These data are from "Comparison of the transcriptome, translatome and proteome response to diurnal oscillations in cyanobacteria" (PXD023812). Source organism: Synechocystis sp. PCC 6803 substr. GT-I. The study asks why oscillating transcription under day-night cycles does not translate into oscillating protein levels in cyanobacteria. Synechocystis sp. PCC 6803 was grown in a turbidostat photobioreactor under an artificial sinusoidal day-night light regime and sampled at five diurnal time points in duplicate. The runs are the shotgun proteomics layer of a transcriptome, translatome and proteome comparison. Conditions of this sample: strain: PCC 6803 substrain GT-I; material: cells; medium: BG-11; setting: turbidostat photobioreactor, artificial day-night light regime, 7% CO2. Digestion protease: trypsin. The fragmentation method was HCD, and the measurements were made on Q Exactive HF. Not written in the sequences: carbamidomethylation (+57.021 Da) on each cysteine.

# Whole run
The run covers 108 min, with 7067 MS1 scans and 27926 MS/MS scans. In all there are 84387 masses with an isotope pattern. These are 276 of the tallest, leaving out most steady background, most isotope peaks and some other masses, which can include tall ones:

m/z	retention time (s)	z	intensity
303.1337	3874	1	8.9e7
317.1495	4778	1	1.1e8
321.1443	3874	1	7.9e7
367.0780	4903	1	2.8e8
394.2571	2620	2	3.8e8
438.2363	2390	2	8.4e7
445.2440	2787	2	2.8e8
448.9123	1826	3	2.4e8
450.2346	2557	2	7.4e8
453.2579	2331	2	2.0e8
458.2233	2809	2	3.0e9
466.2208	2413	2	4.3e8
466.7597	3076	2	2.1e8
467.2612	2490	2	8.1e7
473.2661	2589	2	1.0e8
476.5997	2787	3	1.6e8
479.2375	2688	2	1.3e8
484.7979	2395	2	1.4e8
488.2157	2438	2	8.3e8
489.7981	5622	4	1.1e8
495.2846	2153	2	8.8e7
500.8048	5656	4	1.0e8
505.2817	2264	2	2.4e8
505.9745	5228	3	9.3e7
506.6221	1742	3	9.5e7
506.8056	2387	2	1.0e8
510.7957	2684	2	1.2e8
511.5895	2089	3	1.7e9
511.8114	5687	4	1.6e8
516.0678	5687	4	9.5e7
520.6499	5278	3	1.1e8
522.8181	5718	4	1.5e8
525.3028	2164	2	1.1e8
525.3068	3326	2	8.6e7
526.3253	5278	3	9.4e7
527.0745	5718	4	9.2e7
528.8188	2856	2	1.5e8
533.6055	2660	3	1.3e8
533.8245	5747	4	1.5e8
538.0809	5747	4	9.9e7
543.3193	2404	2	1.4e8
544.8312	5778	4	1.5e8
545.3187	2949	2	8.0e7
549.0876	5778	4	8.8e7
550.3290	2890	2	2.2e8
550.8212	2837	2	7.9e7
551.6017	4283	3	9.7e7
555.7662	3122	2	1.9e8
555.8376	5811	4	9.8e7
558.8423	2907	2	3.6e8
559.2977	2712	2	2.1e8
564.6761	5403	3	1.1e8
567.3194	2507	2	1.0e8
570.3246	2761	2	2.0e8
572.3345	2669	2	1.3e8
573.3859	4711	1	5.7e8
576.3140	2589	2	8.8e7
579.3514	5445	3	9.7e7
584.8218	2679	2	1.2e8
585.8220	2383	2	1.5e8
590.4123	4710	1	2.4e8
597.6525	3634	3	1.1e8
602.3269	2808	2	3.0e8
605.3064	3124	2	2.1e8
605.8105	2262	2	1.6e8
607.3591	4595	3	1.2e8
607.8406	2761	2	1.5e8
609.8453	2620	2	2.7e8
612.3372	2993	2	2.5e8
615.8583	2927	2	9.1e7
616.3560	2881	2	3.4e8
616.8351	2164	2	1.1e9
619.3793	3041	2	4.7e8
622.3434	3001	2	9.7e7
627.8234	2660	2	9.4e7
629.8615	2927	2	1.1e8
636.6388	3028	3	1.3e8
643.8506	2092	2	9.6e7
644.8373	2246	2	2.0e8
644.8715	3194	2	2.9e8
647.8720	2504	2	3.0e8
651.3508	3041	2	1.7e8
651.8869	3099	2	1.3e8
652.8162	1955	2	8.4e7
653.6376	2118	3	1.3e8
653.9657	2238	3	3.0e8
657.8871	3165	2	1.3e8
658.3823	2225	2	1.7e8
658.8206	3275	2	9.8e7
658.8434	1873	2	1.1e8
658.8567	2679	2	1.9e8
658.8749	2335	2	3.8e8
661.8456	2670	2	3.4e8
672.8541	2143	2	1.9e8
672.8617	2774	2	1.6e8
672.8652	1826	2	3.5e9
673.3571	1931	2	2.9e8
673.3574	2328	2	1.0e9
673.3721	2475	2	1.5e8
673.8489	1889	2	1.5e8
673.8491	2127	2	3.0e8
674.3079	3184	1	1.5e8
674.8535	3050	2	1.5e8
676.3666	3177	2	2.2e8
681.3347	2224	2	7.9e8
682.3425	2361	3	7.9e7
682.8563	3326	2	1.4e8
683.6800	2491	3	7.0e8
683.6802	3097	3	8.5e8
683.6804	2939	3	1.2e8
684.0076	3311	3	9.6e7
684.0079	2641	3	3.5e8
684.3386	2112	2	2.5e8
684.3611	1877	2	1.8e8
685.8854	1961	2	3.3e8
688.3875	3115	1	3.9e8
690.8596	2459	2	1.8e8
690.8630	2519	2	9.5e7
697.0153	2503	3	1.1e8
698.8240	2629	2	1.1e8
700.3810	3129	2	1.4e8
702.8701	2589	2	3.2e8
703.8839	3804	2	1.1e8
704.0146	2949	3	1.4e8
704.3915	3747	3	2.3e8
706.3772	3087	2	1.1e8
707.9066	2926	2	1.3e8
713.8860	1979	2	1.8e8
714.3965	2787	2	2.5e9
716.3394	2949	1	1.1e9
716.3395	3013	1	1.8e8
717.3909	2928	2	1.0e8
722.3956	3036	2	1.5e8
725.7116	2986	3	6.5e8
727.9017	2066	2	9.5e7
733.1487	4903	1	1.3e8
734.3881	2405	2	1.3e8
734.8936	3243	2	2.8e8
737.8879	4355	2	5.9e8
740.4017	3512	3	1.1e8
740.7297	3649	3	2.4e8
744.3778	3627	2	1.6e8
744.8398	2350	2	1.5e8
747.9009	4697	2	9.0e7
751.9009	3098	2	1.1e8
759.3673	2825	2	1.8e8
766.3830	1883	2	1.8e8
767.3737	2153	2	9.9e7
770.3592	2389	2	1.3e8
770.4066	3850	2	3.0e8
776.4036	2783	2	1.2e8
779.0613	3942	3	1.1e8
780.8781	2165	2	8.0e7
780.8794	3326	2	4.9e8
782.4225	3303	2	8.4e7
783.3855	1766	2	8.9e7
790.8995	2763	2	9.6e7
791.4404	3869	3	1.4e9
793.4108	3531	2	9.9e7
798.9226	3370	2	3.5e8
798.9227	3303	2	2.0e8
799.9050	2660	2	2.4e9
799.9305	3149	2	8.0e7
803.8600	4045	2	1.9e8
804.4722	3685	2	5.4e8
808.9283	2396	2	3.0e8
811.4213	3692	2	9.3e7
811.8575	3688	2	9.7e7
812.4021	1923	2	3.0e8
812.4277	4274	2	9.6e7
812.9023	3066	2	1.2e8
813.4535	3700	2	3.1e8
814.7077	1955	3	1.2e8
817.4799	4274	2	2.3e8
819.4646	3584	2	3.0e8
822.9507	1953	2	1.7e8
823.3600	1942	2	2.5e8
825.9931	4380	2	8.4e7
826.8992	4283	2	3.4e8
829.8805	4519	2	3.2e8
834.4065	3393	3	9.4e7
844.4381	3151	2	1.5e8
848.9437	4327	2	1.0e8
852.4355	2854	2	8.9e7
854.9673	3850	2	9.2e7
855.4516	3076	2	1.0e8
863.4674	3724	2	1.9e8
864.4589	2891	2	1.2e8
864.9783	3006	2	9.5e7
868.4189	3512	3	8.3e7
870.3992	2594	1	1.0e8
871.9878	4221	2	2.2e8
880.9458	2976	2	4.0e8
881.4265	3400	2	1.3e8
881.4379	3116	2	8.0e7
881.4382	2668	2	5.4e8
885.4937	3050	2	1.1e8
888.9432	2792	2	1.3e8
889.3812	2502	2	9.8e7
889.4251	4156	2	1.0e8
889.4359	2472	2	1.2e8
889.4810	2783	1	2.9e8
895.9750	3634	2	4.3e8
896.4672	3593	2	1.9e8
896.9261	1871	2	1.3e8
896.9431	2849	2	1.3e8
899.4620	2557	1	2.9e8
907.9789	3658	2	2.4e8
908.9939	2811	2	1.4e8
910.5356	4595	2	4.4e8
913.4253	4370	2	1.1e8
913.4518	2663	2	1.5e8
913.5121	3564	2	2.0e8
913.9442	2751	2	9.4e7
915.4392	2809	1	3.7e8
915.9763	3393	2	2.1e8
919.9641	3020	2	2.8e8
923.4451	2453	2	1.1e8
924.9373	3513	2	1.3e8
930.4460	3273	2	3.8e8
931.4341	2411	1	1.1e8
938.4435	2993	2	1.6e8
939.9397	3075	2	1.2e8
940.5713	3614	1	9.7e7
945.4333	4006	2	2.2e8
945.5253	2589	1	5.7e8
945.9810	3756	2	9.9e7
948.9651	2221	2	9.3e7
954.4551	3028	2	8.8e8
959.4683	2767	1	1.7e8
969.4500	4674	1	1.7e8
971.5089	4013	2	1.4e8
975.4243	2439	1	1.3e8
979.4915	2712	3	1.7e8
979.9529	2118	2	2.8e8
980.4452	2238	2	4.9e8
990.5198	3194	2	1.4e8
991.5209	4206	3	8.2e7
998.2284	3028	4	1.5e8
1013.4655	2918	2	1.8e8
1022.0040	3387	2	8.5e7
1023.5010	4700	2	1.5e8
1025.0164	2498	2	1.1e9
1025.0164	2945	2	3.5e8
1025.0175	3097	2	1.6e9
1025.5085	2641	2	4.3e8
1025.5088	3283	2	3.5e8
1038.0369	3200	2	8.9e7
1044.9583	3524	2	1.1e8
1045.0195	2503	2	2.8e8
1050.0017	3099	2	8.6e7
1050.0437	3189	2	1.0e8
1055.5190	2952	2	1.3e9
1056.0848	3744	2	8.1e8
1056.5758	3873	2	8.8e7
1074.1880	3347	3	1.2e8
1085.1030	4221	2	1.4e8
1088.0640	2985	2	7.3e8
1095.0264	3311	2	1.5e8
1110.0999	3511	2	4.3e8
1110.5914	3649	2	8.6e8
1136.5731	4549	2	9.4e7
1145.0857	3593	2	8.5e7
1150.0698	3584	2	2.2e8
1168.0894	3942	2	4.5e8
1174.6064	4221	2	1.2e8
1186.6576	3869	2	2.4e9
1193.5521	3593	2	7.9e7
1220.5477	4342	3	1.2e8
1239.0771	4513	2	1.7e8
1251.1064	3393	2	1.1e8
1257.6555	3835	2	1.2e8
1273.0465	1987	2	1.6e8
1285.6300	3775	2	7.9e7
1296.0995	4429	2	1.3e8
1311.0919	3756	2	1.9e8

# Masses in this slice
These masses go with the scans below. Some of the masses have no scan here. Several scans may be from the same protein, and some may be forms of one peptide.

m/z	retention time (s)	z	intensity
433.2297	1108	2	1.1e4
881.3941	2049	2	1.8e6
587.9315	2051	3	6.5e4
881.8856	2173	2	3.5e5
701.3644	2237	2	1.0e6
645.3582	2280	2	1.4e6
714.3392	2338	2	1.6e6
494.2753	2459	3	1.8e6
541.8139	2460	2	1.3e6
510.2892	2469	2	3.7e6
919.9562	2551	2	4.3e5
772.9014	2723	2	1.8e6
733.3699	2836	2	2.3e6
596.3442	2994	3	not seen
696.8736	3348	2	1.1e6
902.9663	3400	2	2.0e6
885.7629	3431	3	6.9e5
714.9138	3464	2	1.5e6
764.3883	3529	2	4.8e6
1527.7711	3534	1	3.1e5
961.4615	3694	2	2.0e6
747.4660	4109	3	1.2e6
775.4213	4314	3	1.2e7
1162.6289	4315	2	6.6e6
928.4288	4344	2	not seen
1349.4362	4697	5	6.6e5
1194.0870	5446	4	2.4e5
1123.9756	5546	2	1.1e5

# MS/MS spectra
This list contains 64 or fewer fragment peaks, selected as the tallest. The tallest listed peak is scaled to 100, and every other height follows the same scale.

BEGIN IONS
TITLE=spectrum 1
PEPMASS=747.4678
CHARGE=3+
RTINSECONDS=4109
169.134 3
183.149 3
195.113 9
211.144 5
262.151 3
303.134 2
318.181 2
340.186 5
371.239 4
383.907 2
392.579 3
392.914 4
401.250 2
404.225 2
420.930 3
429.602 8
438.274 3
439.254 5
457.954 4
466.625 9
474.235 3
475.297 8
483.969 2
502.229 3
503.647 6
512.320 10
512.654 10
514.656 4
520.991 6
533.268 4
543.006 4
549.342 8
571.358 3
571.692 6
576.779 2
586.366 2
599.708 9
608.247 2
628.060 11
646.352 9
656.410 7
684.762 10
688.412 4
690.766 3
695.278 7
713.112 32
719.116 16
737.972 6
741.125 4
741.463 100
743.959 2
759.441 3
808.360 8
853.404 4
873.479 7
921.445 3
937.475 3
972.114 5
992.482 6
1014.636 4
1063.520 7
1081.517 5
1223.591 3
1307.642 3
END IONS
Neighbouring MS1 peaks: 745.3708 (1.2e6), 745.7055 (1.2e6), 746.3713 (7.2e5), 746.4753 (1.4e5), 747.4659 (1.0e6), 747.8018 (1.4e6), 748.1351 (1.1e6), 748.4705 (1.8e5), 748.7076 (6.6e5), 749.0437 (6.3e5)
Labelled peaks: none made
Possible peptides: unknown

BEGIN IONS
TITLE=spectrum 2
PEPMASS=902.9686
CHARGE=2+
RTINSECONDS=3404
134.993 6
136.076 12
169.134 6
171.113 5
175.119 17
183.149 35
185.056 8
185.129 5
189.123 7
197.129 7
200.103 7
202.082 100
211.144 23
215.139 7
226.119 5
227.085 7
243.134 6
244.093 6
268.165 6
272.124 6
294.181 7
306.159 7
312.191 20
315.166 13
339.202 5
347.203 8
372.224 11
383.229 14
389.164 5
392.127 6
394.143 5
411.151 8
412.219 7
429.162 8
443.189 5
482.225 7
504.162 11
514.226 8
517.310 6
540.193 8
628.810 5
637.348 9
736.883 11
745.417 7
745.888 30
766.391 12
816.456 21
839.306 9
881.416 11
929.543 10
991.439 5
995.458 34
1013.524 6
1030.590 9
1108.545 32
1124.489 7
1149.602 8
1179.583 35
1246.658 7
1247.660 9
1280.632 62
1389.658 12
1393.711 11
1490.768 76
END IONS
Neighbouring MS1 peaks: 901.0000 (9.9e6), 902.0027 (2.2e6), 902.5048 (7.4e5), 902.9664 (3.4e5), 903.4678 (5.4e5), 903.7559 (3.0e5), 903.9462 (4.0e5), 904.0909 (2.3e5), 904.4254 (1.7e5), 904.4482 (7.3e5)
Labelled peaks: y1+ = 175.119, y2+ = 306.159, y5+ = 637.348, y6+ = 766.391, y7+ = 881.416, y8+ = 995.458, y9+ = 1108.545, y10+ = 1179.583, y11+ = 1280.632, y12+ = 1393.711, y13+ = 1490.768, y13++ = 745.888, b2+ = 202.082, b3+ = 315.166, b4+ = 412.219, y13-H2O++ = 736.883, b2-NH3+ = 185.056, internal-IP-CO = 183.149, internal-AL = 185.129, internal-IT-H2O = 197.129, internal-IP = 211.144, internal-IT = 215.139, internal-PIT-H2O = 294.181, internal-PIT = 312.191, internal-PITA = 383.229
Possible peptides:
1) SNIPITALNDEAFIMR [secure]

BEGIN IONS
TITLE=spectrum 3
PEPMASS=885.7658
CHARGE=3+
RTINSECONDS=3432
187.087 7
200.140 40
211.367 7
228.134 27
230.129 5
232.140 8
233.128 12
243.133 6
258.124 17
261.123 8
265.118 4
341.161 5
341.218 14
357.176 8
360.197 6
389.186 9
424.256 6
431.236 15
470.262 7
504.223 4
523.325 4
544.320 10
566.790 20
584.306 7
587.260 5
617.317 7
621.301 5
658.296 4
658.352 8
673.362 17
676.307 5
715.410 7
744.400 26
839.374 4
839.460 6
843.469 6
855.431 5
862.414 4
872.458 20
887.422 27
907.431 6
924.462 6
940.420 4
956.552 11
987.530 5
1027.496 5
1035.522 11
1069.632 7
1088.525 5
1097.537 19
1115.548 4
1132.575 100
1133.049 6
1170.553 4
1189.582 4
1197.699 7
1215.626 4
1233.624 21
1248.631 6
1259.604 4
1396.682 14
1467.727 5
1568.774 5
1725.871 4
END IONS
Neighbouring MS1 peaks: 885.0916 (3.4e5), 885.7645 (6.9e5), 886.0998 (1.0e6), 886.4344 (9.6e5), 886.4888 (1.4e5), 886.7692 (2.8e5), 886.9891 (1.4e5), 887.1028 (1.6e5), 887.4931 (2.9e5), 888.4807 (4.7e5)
Labelled peaks: y2+ = 232.140, y3+ = 360.197, y4+ = 431.236, y5+ = 544.320, y6+ = 673.362, y7+ = 744.400, y8+ = 872.458, y9+ = 1035.522, y10+ = 1132.575, y10++ = 566.790, y11+ = 1233.624, y11++ = 617.317, y12+ = 1396.682, y13+ = 1467.727, y14+ = 1568.774, b2+ = 228.134, b3+ = 341.218, b4+ = 470.262, b5+ = 584.306, b8+ = 924.462, b11+ = 1259.604, y8-NH3+ = 855.431, y10-NH3+ = 1115.548, y18-H2O++ = 1027.496, b8-NH3+ = 907.431, b10-H2O+ = 1170.553, a2+ = 200.140, internal-PY-CO = 233.128, internal-LE = 243.133, internal-PY = 261.123, internal-YT = 265.118, internal-PGW = 341.161, internal-LEN = 357.176, internal-PGWY = 504.223, internal-PGWYTA = 676.307
Possible peptides:
1) NILENPGWYTAYTPYQAEIAQGR [secure]

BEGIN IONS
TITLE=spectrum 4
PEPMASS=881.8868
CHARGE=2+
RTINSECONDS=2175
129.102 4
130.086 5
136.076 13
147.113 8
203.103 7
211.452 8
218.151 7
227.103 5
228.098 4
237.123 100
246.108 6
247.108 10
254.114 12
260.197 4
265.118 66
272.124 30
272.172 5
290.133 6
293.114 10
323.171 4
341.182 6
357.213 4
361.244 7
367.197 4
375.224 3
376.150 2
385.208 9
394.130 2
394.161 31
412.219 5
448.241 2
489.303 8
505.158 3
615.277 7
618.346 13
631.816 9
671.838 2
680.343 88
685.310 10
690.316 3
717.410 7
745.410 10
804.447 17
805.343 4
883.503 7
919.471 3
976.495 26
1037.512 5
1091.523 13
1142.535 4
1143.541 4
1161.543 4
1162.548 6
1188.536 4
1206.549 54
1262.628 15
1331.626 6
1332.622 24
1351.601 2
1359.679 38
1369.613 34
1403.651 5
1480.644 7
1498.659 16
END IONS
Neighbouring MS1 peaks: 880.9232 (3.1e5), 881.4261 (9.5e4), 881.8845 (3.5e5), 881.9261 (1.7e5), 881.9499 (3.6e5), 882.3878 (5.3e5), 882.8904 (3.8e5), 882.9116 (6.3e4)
Labelled peaks: y1+ = 147.113, y2+ = 260.197, y3+ = 361.244, y4+ = 489.303, y5+ = 618.346, y6+ = 717.410, y7+ = 804.447, y8+ = 919.471, y9+ = 976.495, y10+ = 1091.523, y11+ = 1206.549, y12+ = 1369.613, y12++ = 685.310, y13+ = 1498.659, b2+ = 265.118, b3+ = 394.161, y1-H2O+ = 129.102, y1-NH3+ = 130.086, y11-H2O+ = 1188.536, y12-H2O+ = 1351.601, y13-H2O+ = 1480.644, b2-H2O+ = 247.108, b3-H2O+ = 376.150, a2+ = 237.123, internal-YE = 293.114, imm. Y = 136.076
Possible peptides:
1) TYEYN[Deamidated]DGDSVEQTLK [secure]

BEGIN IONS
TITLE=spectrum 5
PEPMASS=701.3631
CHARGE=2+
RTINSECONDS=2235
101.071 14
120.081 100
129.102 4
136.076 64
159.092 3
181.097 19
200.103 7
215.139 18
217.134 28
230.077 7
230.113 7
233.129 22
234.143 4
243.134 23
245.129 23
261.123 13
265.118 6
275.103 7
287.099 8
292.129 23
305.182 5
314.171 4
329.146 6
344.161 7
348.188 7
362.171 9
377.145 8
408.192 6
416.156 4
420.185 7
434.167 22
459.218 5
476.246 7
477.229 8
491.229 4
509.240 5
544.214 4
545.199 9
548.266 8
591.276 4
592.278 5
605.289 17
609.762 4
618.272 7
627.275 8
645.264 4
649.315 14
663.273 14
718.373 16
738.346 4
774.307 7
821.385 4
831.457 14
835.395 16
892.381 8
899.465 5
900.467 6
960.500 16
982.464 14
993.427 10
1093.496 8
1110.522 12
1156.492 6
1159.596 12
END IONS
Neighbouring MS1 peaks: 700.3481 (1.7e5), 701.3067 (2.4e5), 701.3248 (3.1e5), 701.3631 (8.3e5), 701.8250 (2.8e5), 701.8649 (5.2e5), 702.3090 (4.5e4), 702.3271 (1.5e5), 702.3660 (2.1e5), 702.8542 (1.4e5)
Labelled peaks: y4+ = 348.188, y5+ = 476.246, y6+ = 605.289, y7+ = 718.373, y8+ = 831.457, y9+ = 960.500, y11+ = 1159.596, b2+ = 243.134, b3+ = 314.171, y1-H2O+ = 129.102, y5-NH3+ = 459.218, a2+ = 215.139, imm. Q = 101.071
Possible peptides:
1) LEAQELIEQSGGK [secure]

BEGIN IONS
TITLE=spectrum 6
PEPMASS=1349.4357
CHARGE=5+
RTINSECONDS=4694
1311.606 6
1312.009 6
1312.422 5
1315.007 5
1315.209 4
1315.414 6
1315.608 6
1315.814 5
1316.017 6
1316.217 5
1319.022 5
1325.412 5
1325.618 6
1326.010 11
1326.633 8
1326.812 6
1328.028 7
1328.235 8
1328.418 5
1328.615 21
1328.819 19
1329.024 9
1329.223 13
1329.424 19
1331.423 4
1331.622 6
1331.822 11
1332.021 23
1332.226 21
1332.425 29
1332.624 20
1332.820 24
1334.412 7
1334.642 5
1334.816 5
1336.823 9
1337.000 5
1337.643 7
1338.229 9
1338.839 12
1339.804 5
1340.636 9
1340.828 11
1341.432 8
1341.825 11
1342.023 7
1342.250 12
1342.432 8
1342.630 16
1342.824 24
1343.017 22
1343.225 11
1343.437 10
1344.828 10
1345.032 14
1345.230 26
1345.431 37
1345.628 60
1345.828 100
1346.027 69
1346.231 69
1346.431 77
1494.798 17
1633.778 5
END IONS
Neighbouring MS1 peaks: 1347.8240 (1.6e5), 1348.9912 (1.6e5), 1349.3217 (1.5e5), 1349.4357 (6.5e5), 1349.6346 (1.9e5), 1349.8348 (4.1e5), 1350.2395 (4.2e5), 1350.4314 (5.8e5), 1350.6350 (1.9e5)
Labelled peaks: none made
Possible peptides: unknown

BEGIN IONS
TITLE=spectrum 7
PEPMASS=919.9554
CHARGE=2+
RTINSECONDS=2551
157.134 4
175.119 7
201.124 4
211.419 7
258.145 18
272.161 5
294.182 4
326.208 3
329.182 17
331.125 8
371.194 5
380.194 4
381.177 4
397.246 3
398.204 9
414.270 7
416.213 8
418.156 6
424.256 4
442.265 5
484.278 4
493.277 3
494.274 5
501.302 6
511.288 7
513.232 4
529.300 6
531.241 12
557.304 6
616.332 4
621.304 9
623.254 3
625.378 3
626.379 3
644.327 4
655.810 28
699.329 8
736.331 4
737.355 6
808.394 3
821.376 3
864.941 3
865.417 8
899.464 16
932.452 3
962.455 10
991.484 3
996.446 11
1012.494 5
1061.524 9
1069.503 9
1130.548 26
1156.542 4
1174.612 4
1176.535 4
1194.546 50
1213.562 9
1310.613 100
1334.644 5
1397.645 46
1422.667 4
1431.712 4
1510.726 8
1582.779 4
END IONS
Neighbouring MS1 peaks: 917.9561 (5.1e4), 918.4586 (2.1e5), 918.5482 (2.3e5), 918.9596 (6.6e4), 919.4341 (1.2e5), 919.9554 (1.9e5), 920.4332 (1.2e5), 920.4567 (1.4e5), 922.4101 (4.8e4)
Labelled peaks: y1+ = 175.119, y4+ = 494.274, y7+ = 737.355, y8+ = 808.394, y9+ = 865.417, y10+ = 1012.494, y11+ = 1069.503, y12+ = 1156.542, y13+ = 1213.562, y14+ = 1310.613, y14++ = 655.810, y15+ = 1397.645, y15++ = 699.329, y16+ = 1510.726, b3+ = 258.145, b4+ = 329.182, b5+ = 442.265, b6+ = 529.300, b5-H2O+ = 424.256, b6-H2O+ = 511.288, a5+ = 414.270, a6+ = 501.302, internal-LS = 201.124, internal-ALS = 272.161
Possible peptides:
1) TGVALSPGSGFGAGGEGYVR [secure]

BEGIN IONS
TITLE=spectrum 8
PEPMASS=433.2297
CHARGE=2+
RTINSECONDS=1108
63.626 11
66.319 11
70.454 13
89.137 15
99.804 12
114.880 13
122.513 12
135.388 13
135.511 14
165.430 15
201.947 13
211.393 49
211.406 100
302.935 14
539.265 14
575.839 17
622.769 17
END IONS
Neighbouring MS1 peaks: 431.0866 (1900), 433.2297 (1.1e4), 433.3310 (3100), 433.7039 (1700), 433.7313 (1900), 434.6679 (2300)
Labelled peaks: y4+ = 539.265
Possible peptides:
1) AAIASNYR [uncertain]

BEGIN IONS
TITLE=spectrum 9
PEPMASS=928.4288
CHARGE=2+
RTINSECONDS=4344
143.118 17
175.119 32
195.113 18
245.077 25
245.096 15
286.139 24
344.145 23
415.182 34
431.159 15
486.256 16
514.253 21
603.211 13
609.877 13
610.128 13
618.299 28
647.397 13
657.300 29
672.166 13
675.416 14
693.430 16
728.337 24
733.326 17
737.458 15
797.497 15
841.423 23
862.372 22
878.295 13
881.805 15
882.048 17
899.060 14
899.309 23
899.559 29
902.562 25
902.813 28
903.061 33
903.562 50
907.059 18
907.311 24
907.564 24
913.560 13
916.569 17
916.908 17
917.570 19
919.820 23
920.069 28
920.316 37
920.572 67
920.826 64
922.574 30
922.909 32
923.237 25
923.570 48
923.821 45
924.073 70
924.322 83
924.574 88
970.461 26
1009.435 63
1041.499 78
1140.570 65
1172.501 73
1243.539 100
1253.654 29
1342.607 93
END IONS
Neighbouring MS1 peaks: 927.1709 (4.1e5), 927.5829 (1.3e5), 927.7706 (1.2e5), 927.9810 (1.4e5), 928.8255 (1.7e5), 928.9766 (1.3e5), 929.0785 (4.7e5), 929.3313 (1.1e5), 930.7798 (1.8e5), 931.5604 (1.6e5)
Labelled peaks: y1+ = 175.119, y5+ = 618.299, y6+ = 733.326, y7+ = 862.372, y8+ = 1009.435, y9+ = 1172.501, y10+ = 1243.539, y11+ = 1342.607, b3+ = 286.139, b4+ = 415.182, b5+ = 514.253, a2+ = 143.118, a5+ = 486.256, internal-DEV = 344.145, internal-EDW = 431.159
Possible peptides:
1) GLDEVVAYFEDWEGAR [secure]

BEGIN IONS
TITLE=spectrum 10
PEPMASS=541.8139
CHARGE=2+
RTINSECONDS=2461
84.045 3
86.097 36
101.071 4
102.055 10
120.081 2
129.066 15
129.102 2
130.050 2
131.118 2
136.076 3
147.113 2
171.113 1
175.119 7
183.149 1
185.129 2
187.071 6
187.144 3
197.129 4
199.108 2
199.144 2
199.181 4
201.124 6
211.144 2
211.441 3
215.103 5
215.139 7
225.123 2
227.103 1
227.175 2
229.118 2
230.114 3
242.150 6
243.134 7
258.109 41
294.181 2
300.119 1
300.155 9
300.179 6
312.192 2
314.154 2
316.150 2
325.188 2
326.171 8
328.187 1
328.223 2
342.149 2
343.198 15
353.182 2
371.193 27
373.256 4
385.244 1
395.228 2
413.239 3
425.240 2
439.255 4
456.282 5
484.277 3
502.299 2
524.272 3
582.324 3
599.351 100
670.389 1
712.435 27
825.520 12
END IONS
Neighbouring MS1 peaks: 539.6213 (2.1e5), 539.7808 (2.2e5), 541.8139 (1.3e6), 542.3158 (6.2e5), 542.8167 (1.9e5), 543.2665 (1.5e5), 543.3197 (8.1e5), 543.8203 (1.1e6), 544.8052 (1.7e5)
Labelled peaks: y1+ = 175.119, y3+ = 373.256, y4+ = 502.299, y5+ = 599.351, y5++ = 300.179, y6+ = 712.435, y7+ = 825.520, b2+ = 129.066, b3+ = 258.109, b4+ = 371.193, b5+ = 484.277, y5-NH3+ = 582.324, b4-H2O+ = 353.182, a2+ = 101.071, a3+ = 230.114, a4+ = 343.198, a5+ = 456.282, internal-IP-CO = 183.149, internal-GE = 187.071, internal-PE-CO = 199.108, internal-VV = 199.144, internal-II-CO = 199.181, internal-EV-CO = 201.124, internal-IP = 211.144, internal-EI-CO = 215.139, internal-EI-H2O = 225.123, internal-PE = 227.103, internal-II = 227.175, internal-EV = 229.118, internal-EI = 243.134, internal-GEI = 300.155, internal-PEV = 326.171, internal-EVV = 328.187, internal-GEII = 413.239, internal-PEVV = 425.240, internal-IPEV = 439.255, imm. E-H2O = 84.045, imm. L/I = 86.097, imm. E = 102.055
Possible peptides:
1) AGEIIPEVVR [secure]

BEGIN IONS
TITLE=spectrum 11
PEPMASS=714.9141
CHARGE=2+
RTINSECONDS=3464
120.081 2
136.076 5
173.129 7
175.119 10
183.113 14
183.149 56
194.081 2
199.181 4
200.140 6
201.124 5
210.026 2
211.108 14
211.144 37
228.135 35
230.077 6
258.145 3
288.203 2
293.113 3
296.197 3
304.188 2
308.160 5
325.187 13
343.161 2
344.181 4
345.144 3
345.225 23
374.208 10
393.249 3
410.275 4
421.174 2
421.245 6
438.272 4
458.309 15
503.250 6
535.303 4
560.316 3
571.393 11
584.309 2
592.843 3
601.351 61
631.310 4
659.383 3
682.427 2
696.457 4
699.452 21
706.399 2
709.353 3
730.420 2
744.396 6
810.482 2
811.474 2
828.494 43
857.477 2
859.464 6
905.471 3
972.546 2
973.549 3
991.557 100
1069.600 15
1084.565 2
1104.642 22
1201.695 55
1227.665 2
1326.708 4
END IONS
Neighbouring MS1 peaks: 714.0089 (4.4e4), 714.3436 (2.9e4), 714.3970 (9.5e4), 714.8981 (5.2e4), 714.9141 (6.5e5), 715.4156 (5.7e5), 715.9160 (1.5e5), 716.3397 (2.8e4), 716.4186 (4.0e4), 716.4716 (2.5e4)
Labelled peaks: y1+ = 175.119, y2+ = 288.203, y3+ = 345.225, y4+ = 458.309, y5+ = 571.393, y6+ = 699.452, y7+ = 828.494, y8+ = 991.557, y9+ = 1104.642, y10+ = 1201.695, y10++ = 601.351, b2+ = 228.135, b3+ = 325.187, b4+ = 438.272, y6-NH3+ = 682.427, y7-H2O+ = 810.482, y7-NH3+ = 811.474, y8-H2O+ = 973.549, y10-NH3++ = 592.843, b2-NH3+ = 211.108, b3-NH3+ = 308.160, b4-NH3+ = 421.245, b5-NH3+ = 584.309, a2+ = 200.140, a4+ = 410.275, precursor-NH3++ = 706.399, internal-PL-CO = 183.149, internal-PL = 211.144, internal-YE = 293.113, internal-PLY = 374.208, internal-YEQ = 421.174, internal-PLYE = 503.250, internal-PLYEQ = 631.310, internal-PLYEQL = 744.396, imm. Y = 136.076
Possible peptides:
1) LNPLYEQLIGLR [secure]

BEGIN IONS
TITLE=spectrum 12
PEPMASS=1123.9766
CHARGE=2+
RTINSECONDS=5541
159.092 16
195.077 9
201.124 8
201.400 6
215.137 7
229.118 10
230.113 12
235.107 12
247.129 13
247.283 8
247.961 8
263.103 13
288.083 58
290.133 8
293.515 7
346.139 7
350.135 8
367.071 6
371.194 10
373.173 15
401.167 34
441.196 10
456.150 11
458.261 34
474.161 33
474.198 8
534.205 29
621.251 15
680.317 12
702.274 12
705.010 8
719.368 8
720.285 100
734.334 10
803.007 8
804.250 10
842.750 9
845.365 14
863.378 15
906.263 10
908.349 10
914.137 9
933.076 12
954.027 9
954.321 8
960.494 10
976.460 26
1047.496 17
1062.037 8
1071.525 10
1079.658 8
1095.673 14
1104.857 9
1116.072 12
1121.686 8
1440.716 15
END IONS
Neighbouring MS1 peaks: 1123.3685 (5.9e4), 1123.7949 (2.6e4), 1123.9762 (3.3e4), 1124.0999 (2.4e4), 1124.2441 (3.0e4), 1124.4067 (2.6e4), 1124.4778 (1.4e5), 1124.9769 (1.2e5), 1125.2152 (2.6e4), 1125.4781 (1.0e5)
Labelled peaks: y2+ = 247.129, y5+ = 534.205, y6+ = 720.285, y8+ = 908.349, b2+ = 263.103, b5+ = 621.251, b6+ = 734.334, b7+ = 863.378, b8+ = 976.460, b9+ = 1047.496, y2-H2O+ = 229.118, y4-H2O+ = 401.167, y6-H2O+ = 702.274, b3-H2O+ = 346.139, b4-H2O+ = 474.198, b7-H2O+ = 845.365, a2+ = 235.107, internal-TQ = 230.113, internal-N[Deamidated]GD = 288.083, internal-YEG = 350.135, internal-QEL = 371.194, internal-WN[Deamidated]GD = 474.161, imm. W = 159.092
Possible peptides:
1) DFTQELELAYEGMWN[Deamidated]GDLD [secure]

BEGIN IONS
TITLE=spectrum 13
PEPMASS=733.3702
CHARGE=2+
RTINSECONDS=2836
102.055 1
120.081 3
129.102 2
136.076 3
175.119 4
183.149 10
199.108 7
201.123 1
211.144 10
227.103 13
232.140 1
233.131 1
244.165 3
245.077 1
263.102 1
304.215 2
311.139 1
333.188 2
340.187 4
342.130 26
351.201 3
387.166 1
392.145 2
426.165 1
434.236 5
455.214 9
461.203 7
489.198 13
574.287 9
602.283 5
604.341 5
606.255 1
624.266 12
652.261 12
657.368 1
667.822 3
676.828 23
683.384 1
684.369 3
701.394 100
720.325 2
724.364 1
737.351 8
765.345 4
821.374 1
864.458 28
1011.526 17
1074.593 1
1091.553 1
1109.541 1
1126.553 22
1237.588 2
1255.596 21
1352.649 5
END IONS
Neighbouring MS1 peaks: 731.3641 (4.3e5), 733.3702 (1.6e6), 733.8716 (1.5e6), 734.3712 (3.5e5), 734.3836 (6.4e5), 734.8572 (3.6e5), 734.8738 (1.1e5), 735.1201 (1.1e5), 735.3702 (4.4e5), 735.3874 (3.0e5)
Labelled peaks: y1+ = 175.119, y2+ = 232.140, y3+ = 333.188, y4+ = 434.236, y6+ = 604.341, y7+ = 701.394, y7++ = 351.201, y8+ = 864.458, y9+ = 1011.526, y10+ = 1126.553, y11+ = 1255.596, y12+ = 1352.649, y12++ = 676.828, b2+ = 211.144, b3+ = 340.187, b4+ = 455.214, b5+ = 602.283, b6+ = 765.345, y7-H2O+ = 683.384, y7-NH3+ = 684.369, y11-H2O+ = 1237.588, y12-H2O++ = 667.822, a2+ = 183.149, a5+ = 574.287, a6+ = 737.351, precursor-H2O++ = 724.364, internal-PE-CO = 199.108, internal-PE = 227.103, internal-ED = 245.077, internal-DF = 263.102, internal-FY = 311.139, internal-PED = 342.130, internal-EDF = 392.145, internal-DFY = 426.165, internal-PEDF = 489.198, internal-PEDFY = 652.261, imm. E = 102.055, imm. F = 120.081, imm. Y = 136.076
Possible peptides:
1) LPEDFYPGLTTGR [secure]

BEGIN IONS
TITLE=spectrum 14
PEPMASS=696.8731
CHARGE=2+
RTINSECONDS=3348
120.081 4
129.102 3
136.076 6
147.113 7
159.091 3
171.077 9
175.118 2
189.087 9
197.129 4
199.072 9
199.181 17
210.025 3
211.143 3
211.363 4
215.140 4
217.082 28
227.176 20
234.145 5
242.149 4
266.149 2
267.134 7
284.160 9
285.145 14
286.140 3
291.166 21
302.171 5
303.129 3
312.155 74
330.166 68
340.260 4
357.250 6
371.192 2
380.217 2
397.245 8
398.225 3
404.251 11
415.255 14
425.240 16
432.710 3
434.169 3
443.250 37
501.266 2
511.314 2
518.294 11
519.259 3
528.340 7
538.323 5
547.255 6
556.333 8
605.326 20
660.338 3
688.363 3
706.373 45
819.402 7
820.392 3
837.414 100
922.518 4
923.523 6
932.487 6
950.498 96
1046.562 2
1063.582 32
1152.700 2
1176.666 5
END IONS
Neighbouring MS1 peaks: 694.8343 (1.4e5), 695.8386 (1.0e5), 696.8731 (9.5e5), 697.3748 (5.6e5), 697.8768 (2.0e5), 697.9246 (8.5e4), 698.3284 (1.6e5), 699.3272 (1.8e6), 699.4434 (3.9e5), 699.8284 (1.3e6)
Labelled peaks: y1+ = 147.113, y2+ = 234.145, y3+ = 291.166, y7+ = 688.363, y11+ = 1176.666, b2+ = 217.082, y1-H2O+ = 129.102, y4-NH3+ = 371.192, b2-H2O+ = 199.072, a2+ = 189.087, imm. Y = 136.076
Possible peptides:
1) TDYVLLGDKPGSK [outside chance]

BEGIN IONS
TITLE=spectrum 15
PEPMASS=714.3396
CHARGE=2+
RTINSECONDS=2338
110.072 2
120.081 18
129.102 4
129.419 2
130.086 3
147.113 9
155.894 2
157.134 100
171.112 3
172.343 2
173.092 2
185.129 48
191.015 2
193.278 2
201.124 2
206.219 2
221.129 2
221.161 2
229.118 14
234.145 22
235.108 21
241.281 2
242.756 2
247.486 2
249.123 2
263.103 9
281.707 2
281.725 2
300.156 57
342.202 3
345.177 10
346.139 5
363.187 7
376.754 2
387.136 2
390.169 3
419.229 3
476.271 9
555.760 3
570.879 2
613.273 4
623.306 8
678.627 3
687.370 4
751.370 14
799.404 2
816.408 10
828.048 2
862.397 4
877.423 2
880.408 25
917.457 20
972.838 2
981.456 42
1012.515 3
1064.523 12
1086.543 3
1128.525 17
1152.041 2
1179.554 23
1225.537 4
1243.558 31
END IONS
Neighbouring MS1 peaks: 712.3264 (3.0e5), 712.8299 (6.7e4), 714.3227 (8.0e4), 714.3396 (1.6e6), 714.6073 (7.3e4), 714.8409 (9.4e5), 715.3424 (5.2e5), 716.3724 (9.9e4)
Labelled peaks: y1+ = 147.113, y2+ = 234.145, y3+ = 363.187, y4+ = 476.271, y5+ = 623.306, y6+ = 751.370, y7+ = 880.408, y8+ = 981.456, y9+ = 1128.525, y10+ = 1243.558, b2+ = 185.129, b3+ = 300.156, y1-H2O+ = 129.102, y1-NH3+ = 130.086, y3-H2O+ = 345.177, y6-CH4SO+ = 687.370, y7-CH4SO+ = 816.408, y7-H2O+ = 862.397, y8-CH4SO+ = 917.457, y9-CH4SO+ = 1064.523, y9-H2O++ = 555.760, y10-CH4SO+ = 1179.554, y10-H2O+ = 1225.537, y10-H2O++ = 613.273, a2+ = 157.134, internal-LD-CO = 201.124, internal-FT-CO = 221.129, internal-LD = 229.118, internal-DF-CO = 235.108, internal-FT = 249.123, internal-DF = 263.103, internal-M[Oxidation]LE = 390.169, imm. F = 120.081
Possible peptides:
1) ALDFTEQM[Oxidation]LESK [secure]

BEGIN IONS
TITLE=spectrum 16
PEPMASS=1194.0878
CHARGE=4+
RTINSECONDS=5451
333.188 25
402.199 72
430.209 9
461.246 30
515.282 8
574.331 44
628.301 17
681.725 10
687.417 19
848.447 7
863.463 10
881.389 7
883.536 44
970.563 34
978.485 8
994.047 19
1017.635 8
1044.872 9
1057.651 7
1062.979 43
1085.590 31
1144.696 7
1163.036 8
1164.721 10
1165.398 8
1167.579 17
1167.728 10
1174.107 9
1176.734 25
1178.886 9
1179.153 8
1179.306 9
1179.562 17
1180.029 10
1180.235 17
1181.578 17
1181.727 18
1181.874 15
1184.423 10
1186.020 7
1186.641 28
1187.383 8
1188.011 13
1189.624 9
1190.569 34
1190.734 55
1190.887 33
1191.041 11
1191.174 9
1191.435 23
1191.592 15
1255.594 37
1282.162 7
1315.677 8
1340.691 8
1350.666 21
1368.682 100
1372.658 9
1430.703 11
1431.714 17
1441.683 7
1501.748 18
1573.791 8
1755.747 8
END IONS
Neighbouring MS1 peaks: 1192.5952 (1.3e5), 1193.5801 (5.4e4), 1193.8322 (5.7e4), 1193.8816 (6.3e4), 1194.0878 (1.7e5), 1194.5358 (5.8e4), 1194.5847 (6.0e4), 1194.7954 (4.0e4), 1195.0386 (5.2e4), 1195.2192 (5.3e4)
Labelled peaks: none made
Possible peptides: no reliable match

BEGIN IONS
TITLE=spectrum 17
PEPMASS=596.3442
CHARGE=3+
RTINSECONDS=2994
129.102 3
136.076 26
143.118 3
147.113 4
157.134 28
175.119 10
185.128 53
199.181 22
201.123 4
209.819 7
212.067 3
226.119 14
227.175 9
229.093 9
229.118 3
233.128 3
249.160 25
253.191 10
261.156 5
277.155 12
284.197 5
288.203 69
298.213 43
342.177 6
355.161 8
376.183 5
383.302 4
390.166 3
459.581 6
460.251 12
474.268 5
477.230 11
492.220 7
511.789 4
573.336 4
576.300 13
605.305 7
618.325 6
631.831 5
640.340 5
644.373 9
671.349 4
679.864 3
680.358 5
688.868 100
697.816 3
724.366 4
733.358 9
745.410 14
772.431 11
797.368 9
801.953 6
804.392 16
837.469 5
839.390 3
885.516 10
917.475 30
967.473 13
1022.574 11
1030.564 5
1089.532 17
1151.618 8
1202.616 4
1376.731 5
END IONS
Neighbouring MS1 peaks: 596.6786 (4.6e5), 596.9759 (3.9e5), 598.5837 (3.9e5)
Labelled peaks: y1+ = 175.119, y2+ = 288.203, y4+ = 460.251, y5+ = 573.336, y6+ = 644.373, y7+ = 772.431, y8+ = 885.516, y9+ = 1022.574, y9++ = 511.789, y10+ = 1151.618, y11++ = 640.340, y12+ = 1376.731, y12++ = 688.868, y13++ = 745.410, y14++ = 801.953, y15++ = 837.469, b2+ = 185.128, b3+ = 298.213, y11-NH3++ = 631.831, y12-H2O++ = 679.864, y12-NH3++ = 680.358, a2+ = 157.134, internal-LL-CO = 199.181, internal-N[Deamidated]L-CO = 201.123, internal-PQ = 226.119, internal-LL = 227.175, internal-N[Deamidated]L = 229.118, internal-PQE = 355.161, internal-PQEH = 492.220, internal-PQEHL = 605.305, internal-PQEHLQ = 733.358
Possible peptides:
1) LALLPQEHLQALGN[Deamidated]LR [secure]

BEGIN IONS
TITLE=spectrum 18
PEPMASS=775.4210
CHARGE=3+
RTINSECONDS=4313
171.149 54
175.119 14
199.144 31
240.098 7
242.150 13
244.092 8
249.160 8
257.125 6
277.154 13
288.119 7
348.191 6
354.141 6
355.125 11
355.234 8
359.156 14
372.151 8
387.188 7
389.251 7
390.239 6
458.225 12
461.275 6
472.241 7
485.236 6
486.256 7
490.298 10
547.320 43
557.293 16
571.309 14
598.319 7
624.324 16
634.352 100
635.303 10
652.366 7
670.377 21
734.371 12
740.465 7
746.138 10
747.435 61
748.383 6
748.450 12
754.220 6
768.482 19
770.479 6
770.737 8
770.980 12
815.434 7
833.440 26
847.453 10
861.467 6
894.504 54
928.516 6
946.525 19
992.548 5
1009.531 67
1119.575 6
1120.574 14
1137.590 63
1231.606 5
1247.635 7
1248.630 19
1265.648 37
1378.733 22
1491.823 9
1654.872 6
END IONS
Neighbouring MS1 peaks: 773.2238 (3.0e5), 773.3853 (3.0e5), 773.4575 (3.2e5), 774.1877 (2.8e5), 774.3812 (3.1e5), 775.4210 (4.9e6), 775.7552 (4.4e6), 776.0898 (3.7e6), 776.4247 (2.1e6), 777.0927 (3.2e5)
Labelled peaks: y1+ = 175.119, y3+ = 389.251, y4+ = 490.298, y5+ = 547.320, y6+ = 634.352, y7+ = 747.435, y8+ = 894.504, y9+ = 1009.531, y10+ = 1137.590, y11+ = 1265.648, y12+ = 1378.733, y13+ = 1491.823, y14+ = 1654.872, b2+ = 199.144, b5+ = 486.256, b6+ = 557.293, b7+ = 670.377, b8+ = 833.440, b9+ = 946.525, y10-H2O+ = 1119.575, y11-H2O+ = 1247.635, y11-NH3+ = 1248.630, y11-H2O++ = 624.324, b7-H2O+ = 652.366, b8-H2O+ = 815.434, b9-H2O+ = 928.516, a2+ = 171.149, internal-LQ = 242.150, internal-QD = 244.092, internal-LY-CO = 249.160, internal-QQ = 257.125, internal-LY = 277.154, internal-TDA = 288.119, internal-ALY = 348.191, internal-LLQ = 355.234, internal-TDAA = 359.156, internal-QQD = 372.151, internal-VTDA = 387.188, internal-LYL = 390.239, internal-ALYL = 461.275, internal-LQQD = 485.236
Possible peptides:
1) VVTDAALYLLQQDFLSGTTIR [secure]

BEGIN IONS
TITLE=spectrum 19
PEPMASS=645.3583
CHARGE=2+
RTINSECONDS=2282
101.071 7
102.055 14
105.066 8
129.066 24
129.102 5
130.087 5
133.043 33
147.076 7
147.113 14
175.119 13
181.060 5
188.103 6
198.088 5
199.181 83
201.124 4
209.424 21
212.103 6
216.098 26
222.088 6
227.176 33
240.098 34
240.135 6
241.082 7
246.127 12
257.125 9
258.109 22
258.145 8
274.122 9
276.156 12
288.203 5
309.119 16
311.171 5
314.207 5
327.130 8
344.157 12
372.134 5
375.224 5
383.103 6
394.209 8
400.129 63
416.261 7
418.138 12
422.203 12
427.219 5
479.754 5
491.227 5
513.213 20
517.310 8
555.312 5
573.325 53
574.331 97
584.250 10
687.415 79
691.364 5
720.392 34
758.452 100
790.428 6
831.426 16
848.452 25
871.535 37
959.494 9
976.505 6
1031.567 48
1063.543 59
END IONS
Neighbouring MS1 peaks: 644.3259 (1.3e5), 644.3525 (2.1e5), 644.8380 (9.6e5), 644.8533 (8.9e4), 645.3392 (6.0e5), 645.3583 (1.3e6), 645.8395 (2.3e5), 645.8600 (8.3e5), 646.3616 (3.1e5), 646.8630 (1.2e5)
Labelled peaks: y1+ = 147.113, y2+ = 276.156, y3+ = 375.224, y5+ = 573.325, y6+ = 720.392, y7+ = 848.452, y8+ = 976.505, y9+ = 1063.543, b2+ = 227.176, b3+ = 314.207, y1-H2O+ = 129.102, y1-NH3+ = 130.087, y2-H2O+ = 258.145, y5-H2O+ = 555.312, y7-NH3+ = 831.426, y8-H2O++ = 479.754, a2+ = 199.181, internal-SQQ = 344.157, internal-PTVE = 427.219, internal-SQQF = 491.227, imm. Q = 101.071, imm. E = 102.055
Possible peptides:
1) LLSQQFPTVEK [secure]
Apparently also in the isolation window: EQCLALGTQLR (2+), giving y1+ = 175.119, b2+ = 258.109, y2+ = 288.203, y3+ = 416.261, b3+ = 418.138, y4+ = 517.310, y5+ = 574.331, y6+ = 687.415, y7+ = 758.452, y8+ = 871.535, y9+ = 1031.567

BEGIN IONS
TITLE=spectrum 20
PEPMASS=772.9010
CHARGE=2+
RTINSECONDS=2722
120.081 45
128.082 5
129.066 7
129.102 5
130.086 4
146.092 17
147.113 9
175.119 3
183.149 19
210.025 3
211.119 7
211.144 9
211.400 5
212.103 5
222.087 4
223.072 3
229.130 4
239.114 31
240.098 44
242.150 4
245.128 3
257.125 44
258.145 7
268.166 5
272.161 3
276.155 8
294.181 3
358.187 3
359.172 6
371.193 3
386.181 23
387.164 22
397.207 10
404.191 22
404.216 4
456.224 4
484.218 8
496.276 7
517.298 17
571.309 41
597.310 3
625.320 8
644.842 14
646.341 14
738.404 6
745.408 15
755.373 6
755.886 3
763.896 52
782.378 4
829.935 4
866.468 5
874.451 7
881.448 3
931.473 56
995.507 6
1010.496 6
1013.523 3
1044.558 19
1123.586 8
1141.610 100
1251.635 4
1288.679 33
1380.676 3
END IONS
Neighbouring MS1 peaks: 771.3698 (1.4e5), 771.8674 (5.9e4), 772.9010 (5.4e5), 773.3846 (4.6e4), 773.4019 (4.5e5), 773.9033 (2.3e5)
Labelled peaks: y1+ = 147.113, y2+ = 276.155, y3+ = 404.216, y4+ = 517.298, y5+ = 646.341, y6+ = 745.408, y7+ = 874.451, y8+ = 931.473, y9+ = 1044.558, y10++ = 571.309, y11+ = 1288.679, y11++ = 644.842, b2+ = 257.125, b3+ = 404.191, y1-H2O+ = 129.102, y1-NH3+ = 130.086, y2-H2O+ = 258.145, b2-H2O+ = 239.114, b2-NH3+ = 240.098, b3-H2O+ = 386.181, b3-NH3+ = 387.164, b4-NH3+ = 484.218, b7-H2O+ = 782.378, b8-H2O+ = 881.448, b9-H2O+ = 1010.496, b10-H2O+ = 1123.586, b11-H2O+ = 1251.635, b12-H2O+ = 1380.676, a2+ = 229.130, precursor-H2O++ = 763.896, internal-PL-CO = 183.149, internal-PL = 211.144, internal-LQ = 242.150, internal-FP = 245.128, internal-PLG = 268.166, internal-ELQ = 371.193, internal-PLGE = 397.207, internal-PLGEV = 496.276, internal-PLGEVE = 625.320, imm. F = 120.081
Possible peptides:
1) QQFPLGEVELQEK [secure]

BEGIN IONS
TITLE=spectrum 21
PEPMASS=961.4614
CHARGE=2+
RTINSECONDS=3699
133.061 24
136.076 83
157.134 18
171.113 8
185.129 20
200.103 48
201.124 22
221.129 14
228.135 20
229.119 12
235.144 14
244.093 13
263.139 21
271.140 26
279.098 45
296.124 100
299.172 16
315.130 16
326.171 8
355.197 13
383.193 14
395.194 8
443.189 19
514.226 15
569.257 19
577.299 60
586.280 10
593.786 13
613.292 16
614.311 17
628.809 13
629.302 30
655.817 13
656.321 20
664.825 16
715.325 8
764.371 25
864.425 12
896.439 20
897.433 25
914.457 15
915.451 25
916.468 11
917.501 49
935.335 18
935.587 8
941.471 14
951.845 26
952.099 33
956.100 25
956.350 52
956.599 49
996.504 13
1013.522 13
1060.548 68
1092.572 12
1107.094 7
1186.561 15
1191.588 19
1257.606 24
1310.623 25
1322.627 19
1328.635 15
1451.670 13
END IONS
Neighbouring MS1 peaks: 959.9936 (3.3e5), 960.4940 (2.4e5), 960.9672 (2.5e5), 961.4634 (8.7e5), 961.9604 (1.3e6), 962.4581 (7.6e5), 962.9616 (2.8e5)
Labelled peaks: y5+ = 577.299, y7+ = 864.425, y9+ = 1060.548, y10+ = 1191.588, y11+ = 1322.627, y12+ = 1451.670, b2+ = 228.135, b3+ = 299.172, b4-NH3+ = 383.193
Possible peptides:
1) LNATAEMMPVTWPEFGK [secure]

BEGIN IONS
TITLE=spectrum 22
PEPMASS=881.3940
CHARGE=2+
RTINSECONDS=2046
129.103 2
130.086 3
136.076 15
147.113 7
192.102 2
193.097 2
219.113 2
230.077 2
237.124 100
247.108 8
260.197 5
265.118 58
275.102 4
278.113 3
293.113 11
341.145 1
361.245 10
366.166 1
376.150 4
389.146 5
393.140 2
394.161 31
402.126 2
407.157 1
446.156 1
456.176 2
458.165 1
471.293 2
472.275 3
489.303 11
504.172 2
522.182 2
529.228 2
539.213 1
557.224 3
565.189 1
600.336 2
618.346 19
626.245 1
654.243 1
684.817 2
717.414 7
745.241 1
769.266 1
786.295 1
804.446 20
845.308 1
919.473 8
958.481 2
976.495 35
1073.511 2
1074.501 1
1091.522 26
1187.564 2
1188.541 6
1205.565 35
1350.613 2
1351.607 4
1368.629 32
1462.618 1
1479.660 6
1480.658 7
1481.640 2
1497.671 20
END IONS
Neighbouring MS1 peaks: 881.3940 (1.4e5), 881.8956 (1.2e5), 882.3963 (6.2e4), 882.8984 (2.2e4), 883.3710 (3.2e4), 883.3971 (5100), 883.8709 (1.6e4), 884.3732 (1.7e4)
Relative to scan 4, this peptide measures about 0.99 Da lighter. Shared peaks include scan 4's y3+, y4+, y5+, y6+, y7+, y8+, y9+ and y10+. Moved by the same mass, divided by the ion's charge: scan 4's y11+ to 1205.565, y12+ to 1368.629, y12++ to 684.817, y13+ to 1497.671.
Labelled peaks: y1+ = 147.113, y2+ = 260.197, y3+ = 361.245, y4+ = 489.303, y5+ = 618.346, y6+ = 717.414, y7+ = 804.446, y8+ = 919.473, y9+ = 976.495, y10+ = 1091.522, y11+ = 1205.565, y12+ = 1368.629, y12++ = 684.817, y13+ = 1497.671, b2+ = 265.118, b3+ = 394.161, b4+ = 557.224, b6+ = 786.295, y1-H2O+ = 129.103, y1-NH3+ = 130.086, y4-H2O+ = 471.293, y4-NH3+ = 472.275, y5-H2O+ = 600.336, y9-H2O+ = 958.481, y10-H2O+ = 1073.511, y10-NH3+ = 1074.501, y11-H2O+ = 1187.564, y11-NH3+ = 1188.541, y12-H2O+ = 1350.613, y12-NH3+ = 1351.607, y13-H2O+ = 1479.660, b2-H2O+ = 247.108, b3-H2O+ = 376.150, b4-H2O+ = 539.213, b5-NH3+ = 654.243, b6-NH3+ = 769.266, a2+ = 237.124, a3+ = 366.166, a4+ = 529.228, internal-ND = 230.077, internal-YE-H2O = 275.102, internal-YN = 278.113, internal-YE = 293.113, internal-EYN-H2O = 389.146, internal-YND = 393.140, internal-NDGD = 402.126, internal-EYN = 407.157, internal-YEY = 456.176, internal-EYND = 522.182, imm. Y = 136.076, y13-H2O+ M+1 = 1480.658
Possible peptides:
1) TYEYNDGDSVEQTLK [secure]

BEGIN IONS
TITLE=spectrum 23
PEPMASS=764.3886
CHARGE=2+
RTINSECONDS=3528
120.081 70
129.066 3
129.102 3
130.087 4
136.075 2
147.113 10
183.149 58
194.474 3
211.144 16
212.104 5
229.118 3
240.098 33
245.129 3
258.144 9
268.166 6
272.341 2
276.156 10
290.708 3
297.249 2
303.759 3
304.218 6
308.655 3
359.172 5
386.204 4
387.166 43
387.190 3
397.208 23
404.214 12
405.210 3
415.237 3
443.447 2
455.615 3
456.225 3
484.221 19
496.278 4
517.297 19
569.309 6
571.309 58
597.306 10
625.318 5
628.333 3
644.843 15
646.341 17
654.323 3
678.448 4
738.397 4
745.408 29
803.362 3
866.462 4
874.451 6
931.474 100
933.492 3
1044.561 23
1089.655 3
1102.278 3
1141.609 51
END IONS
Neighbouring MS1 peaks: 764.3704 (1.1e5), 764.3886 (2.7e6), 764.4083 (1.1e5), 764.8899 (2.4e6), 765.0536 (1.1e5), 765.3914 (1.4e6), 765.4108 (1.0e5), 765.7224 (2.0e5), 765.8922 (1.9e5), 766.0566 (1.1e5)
Compared with scan 20, the neutral mass is about 17.02 Da lighter. Recurring here: scan 20's y4+, y5+, y6+, y7+, y8+, y9+, y10++ and y11++. Moved by the same mass: that scan's b2+ to 240.098, b3+ to 387.166.
Labelled peaks: y1+ = 147.113, y2+ = 276.156, y3+ = 404.214, y4+ = 517.297, y5+ = 646.341, y6+ = 745.408, y7+ = 874.451, y8+ = 931.474, y9+ = 1044.561, y10+ = 1141.609, y10++ = 571.309, y11++ = 644.843, b2+ = 240.098, b3+ = 387.166, b4+ = 484.221, b5+ = 597.306, b6+ = 654.323, y1-H2O+ = 129.102, y1-NH3+ = 130.087, y2-H2O+ = 258.144, y3-H2O+ = 386.204, y3-NH3+ = 387.190, y5-H2O+ = 628.333, a2+ = 212.104, a3+ = 359.172, a4+ = 456.225, a5+ = 569.309, internal-PL-CO = 183.149, internal-PL = 211.144, internal-EV = 229.118, internal-FP = 245.129, internal-PLG = 268.166, internal-PLGE = 397.208, internal-FPLG = 415.237, internal-PLGEV = 496.278, internal-PLGEVE = 625.318, imm. F = 120.081
Possible peptides:
1) [Gln->pyro-Glu]-QQFPLGEVELQEK [secure]

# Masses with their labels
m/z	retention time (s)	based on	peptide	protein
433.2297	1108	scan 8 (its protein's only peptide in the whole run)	AAIASNYR (uncertain)	desD, if the peptide is right (rests on one peptide)
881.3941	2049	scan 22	TYEYNDGDSVEQTLK	Sll0630 protein (P74563)
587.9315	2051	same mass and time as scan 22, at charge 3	TYEYNDGDSVEQTLK	Sll0630 protein (P74563)
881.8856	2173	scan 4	TYEYN[Deamidated]DGDSVEQTLK	Sll0630 protein (P74563)
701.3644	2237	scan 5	LEAQELIEQSGGK	ligA
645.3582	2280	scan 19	LLSQQFPTVEK	ligA
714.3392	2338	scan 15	ALDFTEQM[Oxidation]LESK	sll1526
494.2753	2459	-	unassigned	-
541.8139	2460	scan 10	AGEIIPEVVR	ligA
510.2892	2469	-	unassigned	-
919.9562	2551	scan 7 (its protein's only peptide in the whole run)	TGVALSPGSGFGAGGEGYVR	Aspartate transaminase (P72859) (rests on one peptide)
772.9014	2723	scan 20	QQFPLGEVELQEK	sll1526
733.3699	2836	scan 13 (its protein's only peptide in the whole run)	LPEDFYPGLTTGR	rfbU (rests on one peptide)
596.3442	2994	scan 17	LALLPQEHLQALGN[Deamidated]LR	sll1526
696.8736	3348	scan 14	TDYVLLGDKPGSK (only a guess)	ligA, if the peptide is right
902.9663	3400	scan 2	SNIPITALNDEAFIMR	rbcR
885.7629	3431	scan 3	NILENPGWYTAYTPYQAEIAQGR	gcvP
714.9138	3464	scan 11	LNPLYEQLIGLR	Slr1194 protein (P73342)
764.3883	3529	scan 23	[Gln->pyro-Glu]-QQFPLGEVELQEK	sll1526
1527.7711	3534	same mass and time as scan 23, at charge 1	[Gln->pyro-Glu]-QQFPLGEVELQEK	sll1526
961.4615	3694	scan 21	LNATAEMMPVTWPEFGK	gcvP
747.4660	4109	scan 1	unassigned	-
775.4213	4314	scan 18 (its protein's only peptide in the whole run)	VVTDAALYLLQQDFLSGTTIR	gdh (rests on one peptide)
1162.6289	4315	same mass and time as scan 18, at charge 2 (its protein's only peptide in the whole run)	VVTDAALYLLQQDFLSGTTIR	gdh (rests on one peptide)
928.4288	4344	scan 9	GLDEVVAYFEDWEGAR	ligA
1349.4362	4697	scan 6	unassigned	-
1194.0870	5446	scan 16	unassigned	-
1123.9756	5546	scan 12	DFTQELELAYEGMWN[Deamidated]GDLD	Slr1816 protein (P73701)

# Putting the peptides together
- Scans 3 and 21: 2 peptides of Glycine dehydrogenase (decarboxylating) (gcvP, P74416). These scans cover residues 120-142 and 534-550 of its 983 residues.
- Scans 5, 9, 10 and 19: 4 peptides of DNA ligase (ligA, P72588). These scans cover residues 261-276, 379-388, 525-535 and 613-625 of its 669 residues. Scan 14 may belong here too.
- Scans 15, 17, 20 and 23: 3 peptides of Uncharacterized protein sll1526 (sll1526, P74360). These scans cover residues 184-195, 302-317 and 331-343 of its 506 residues.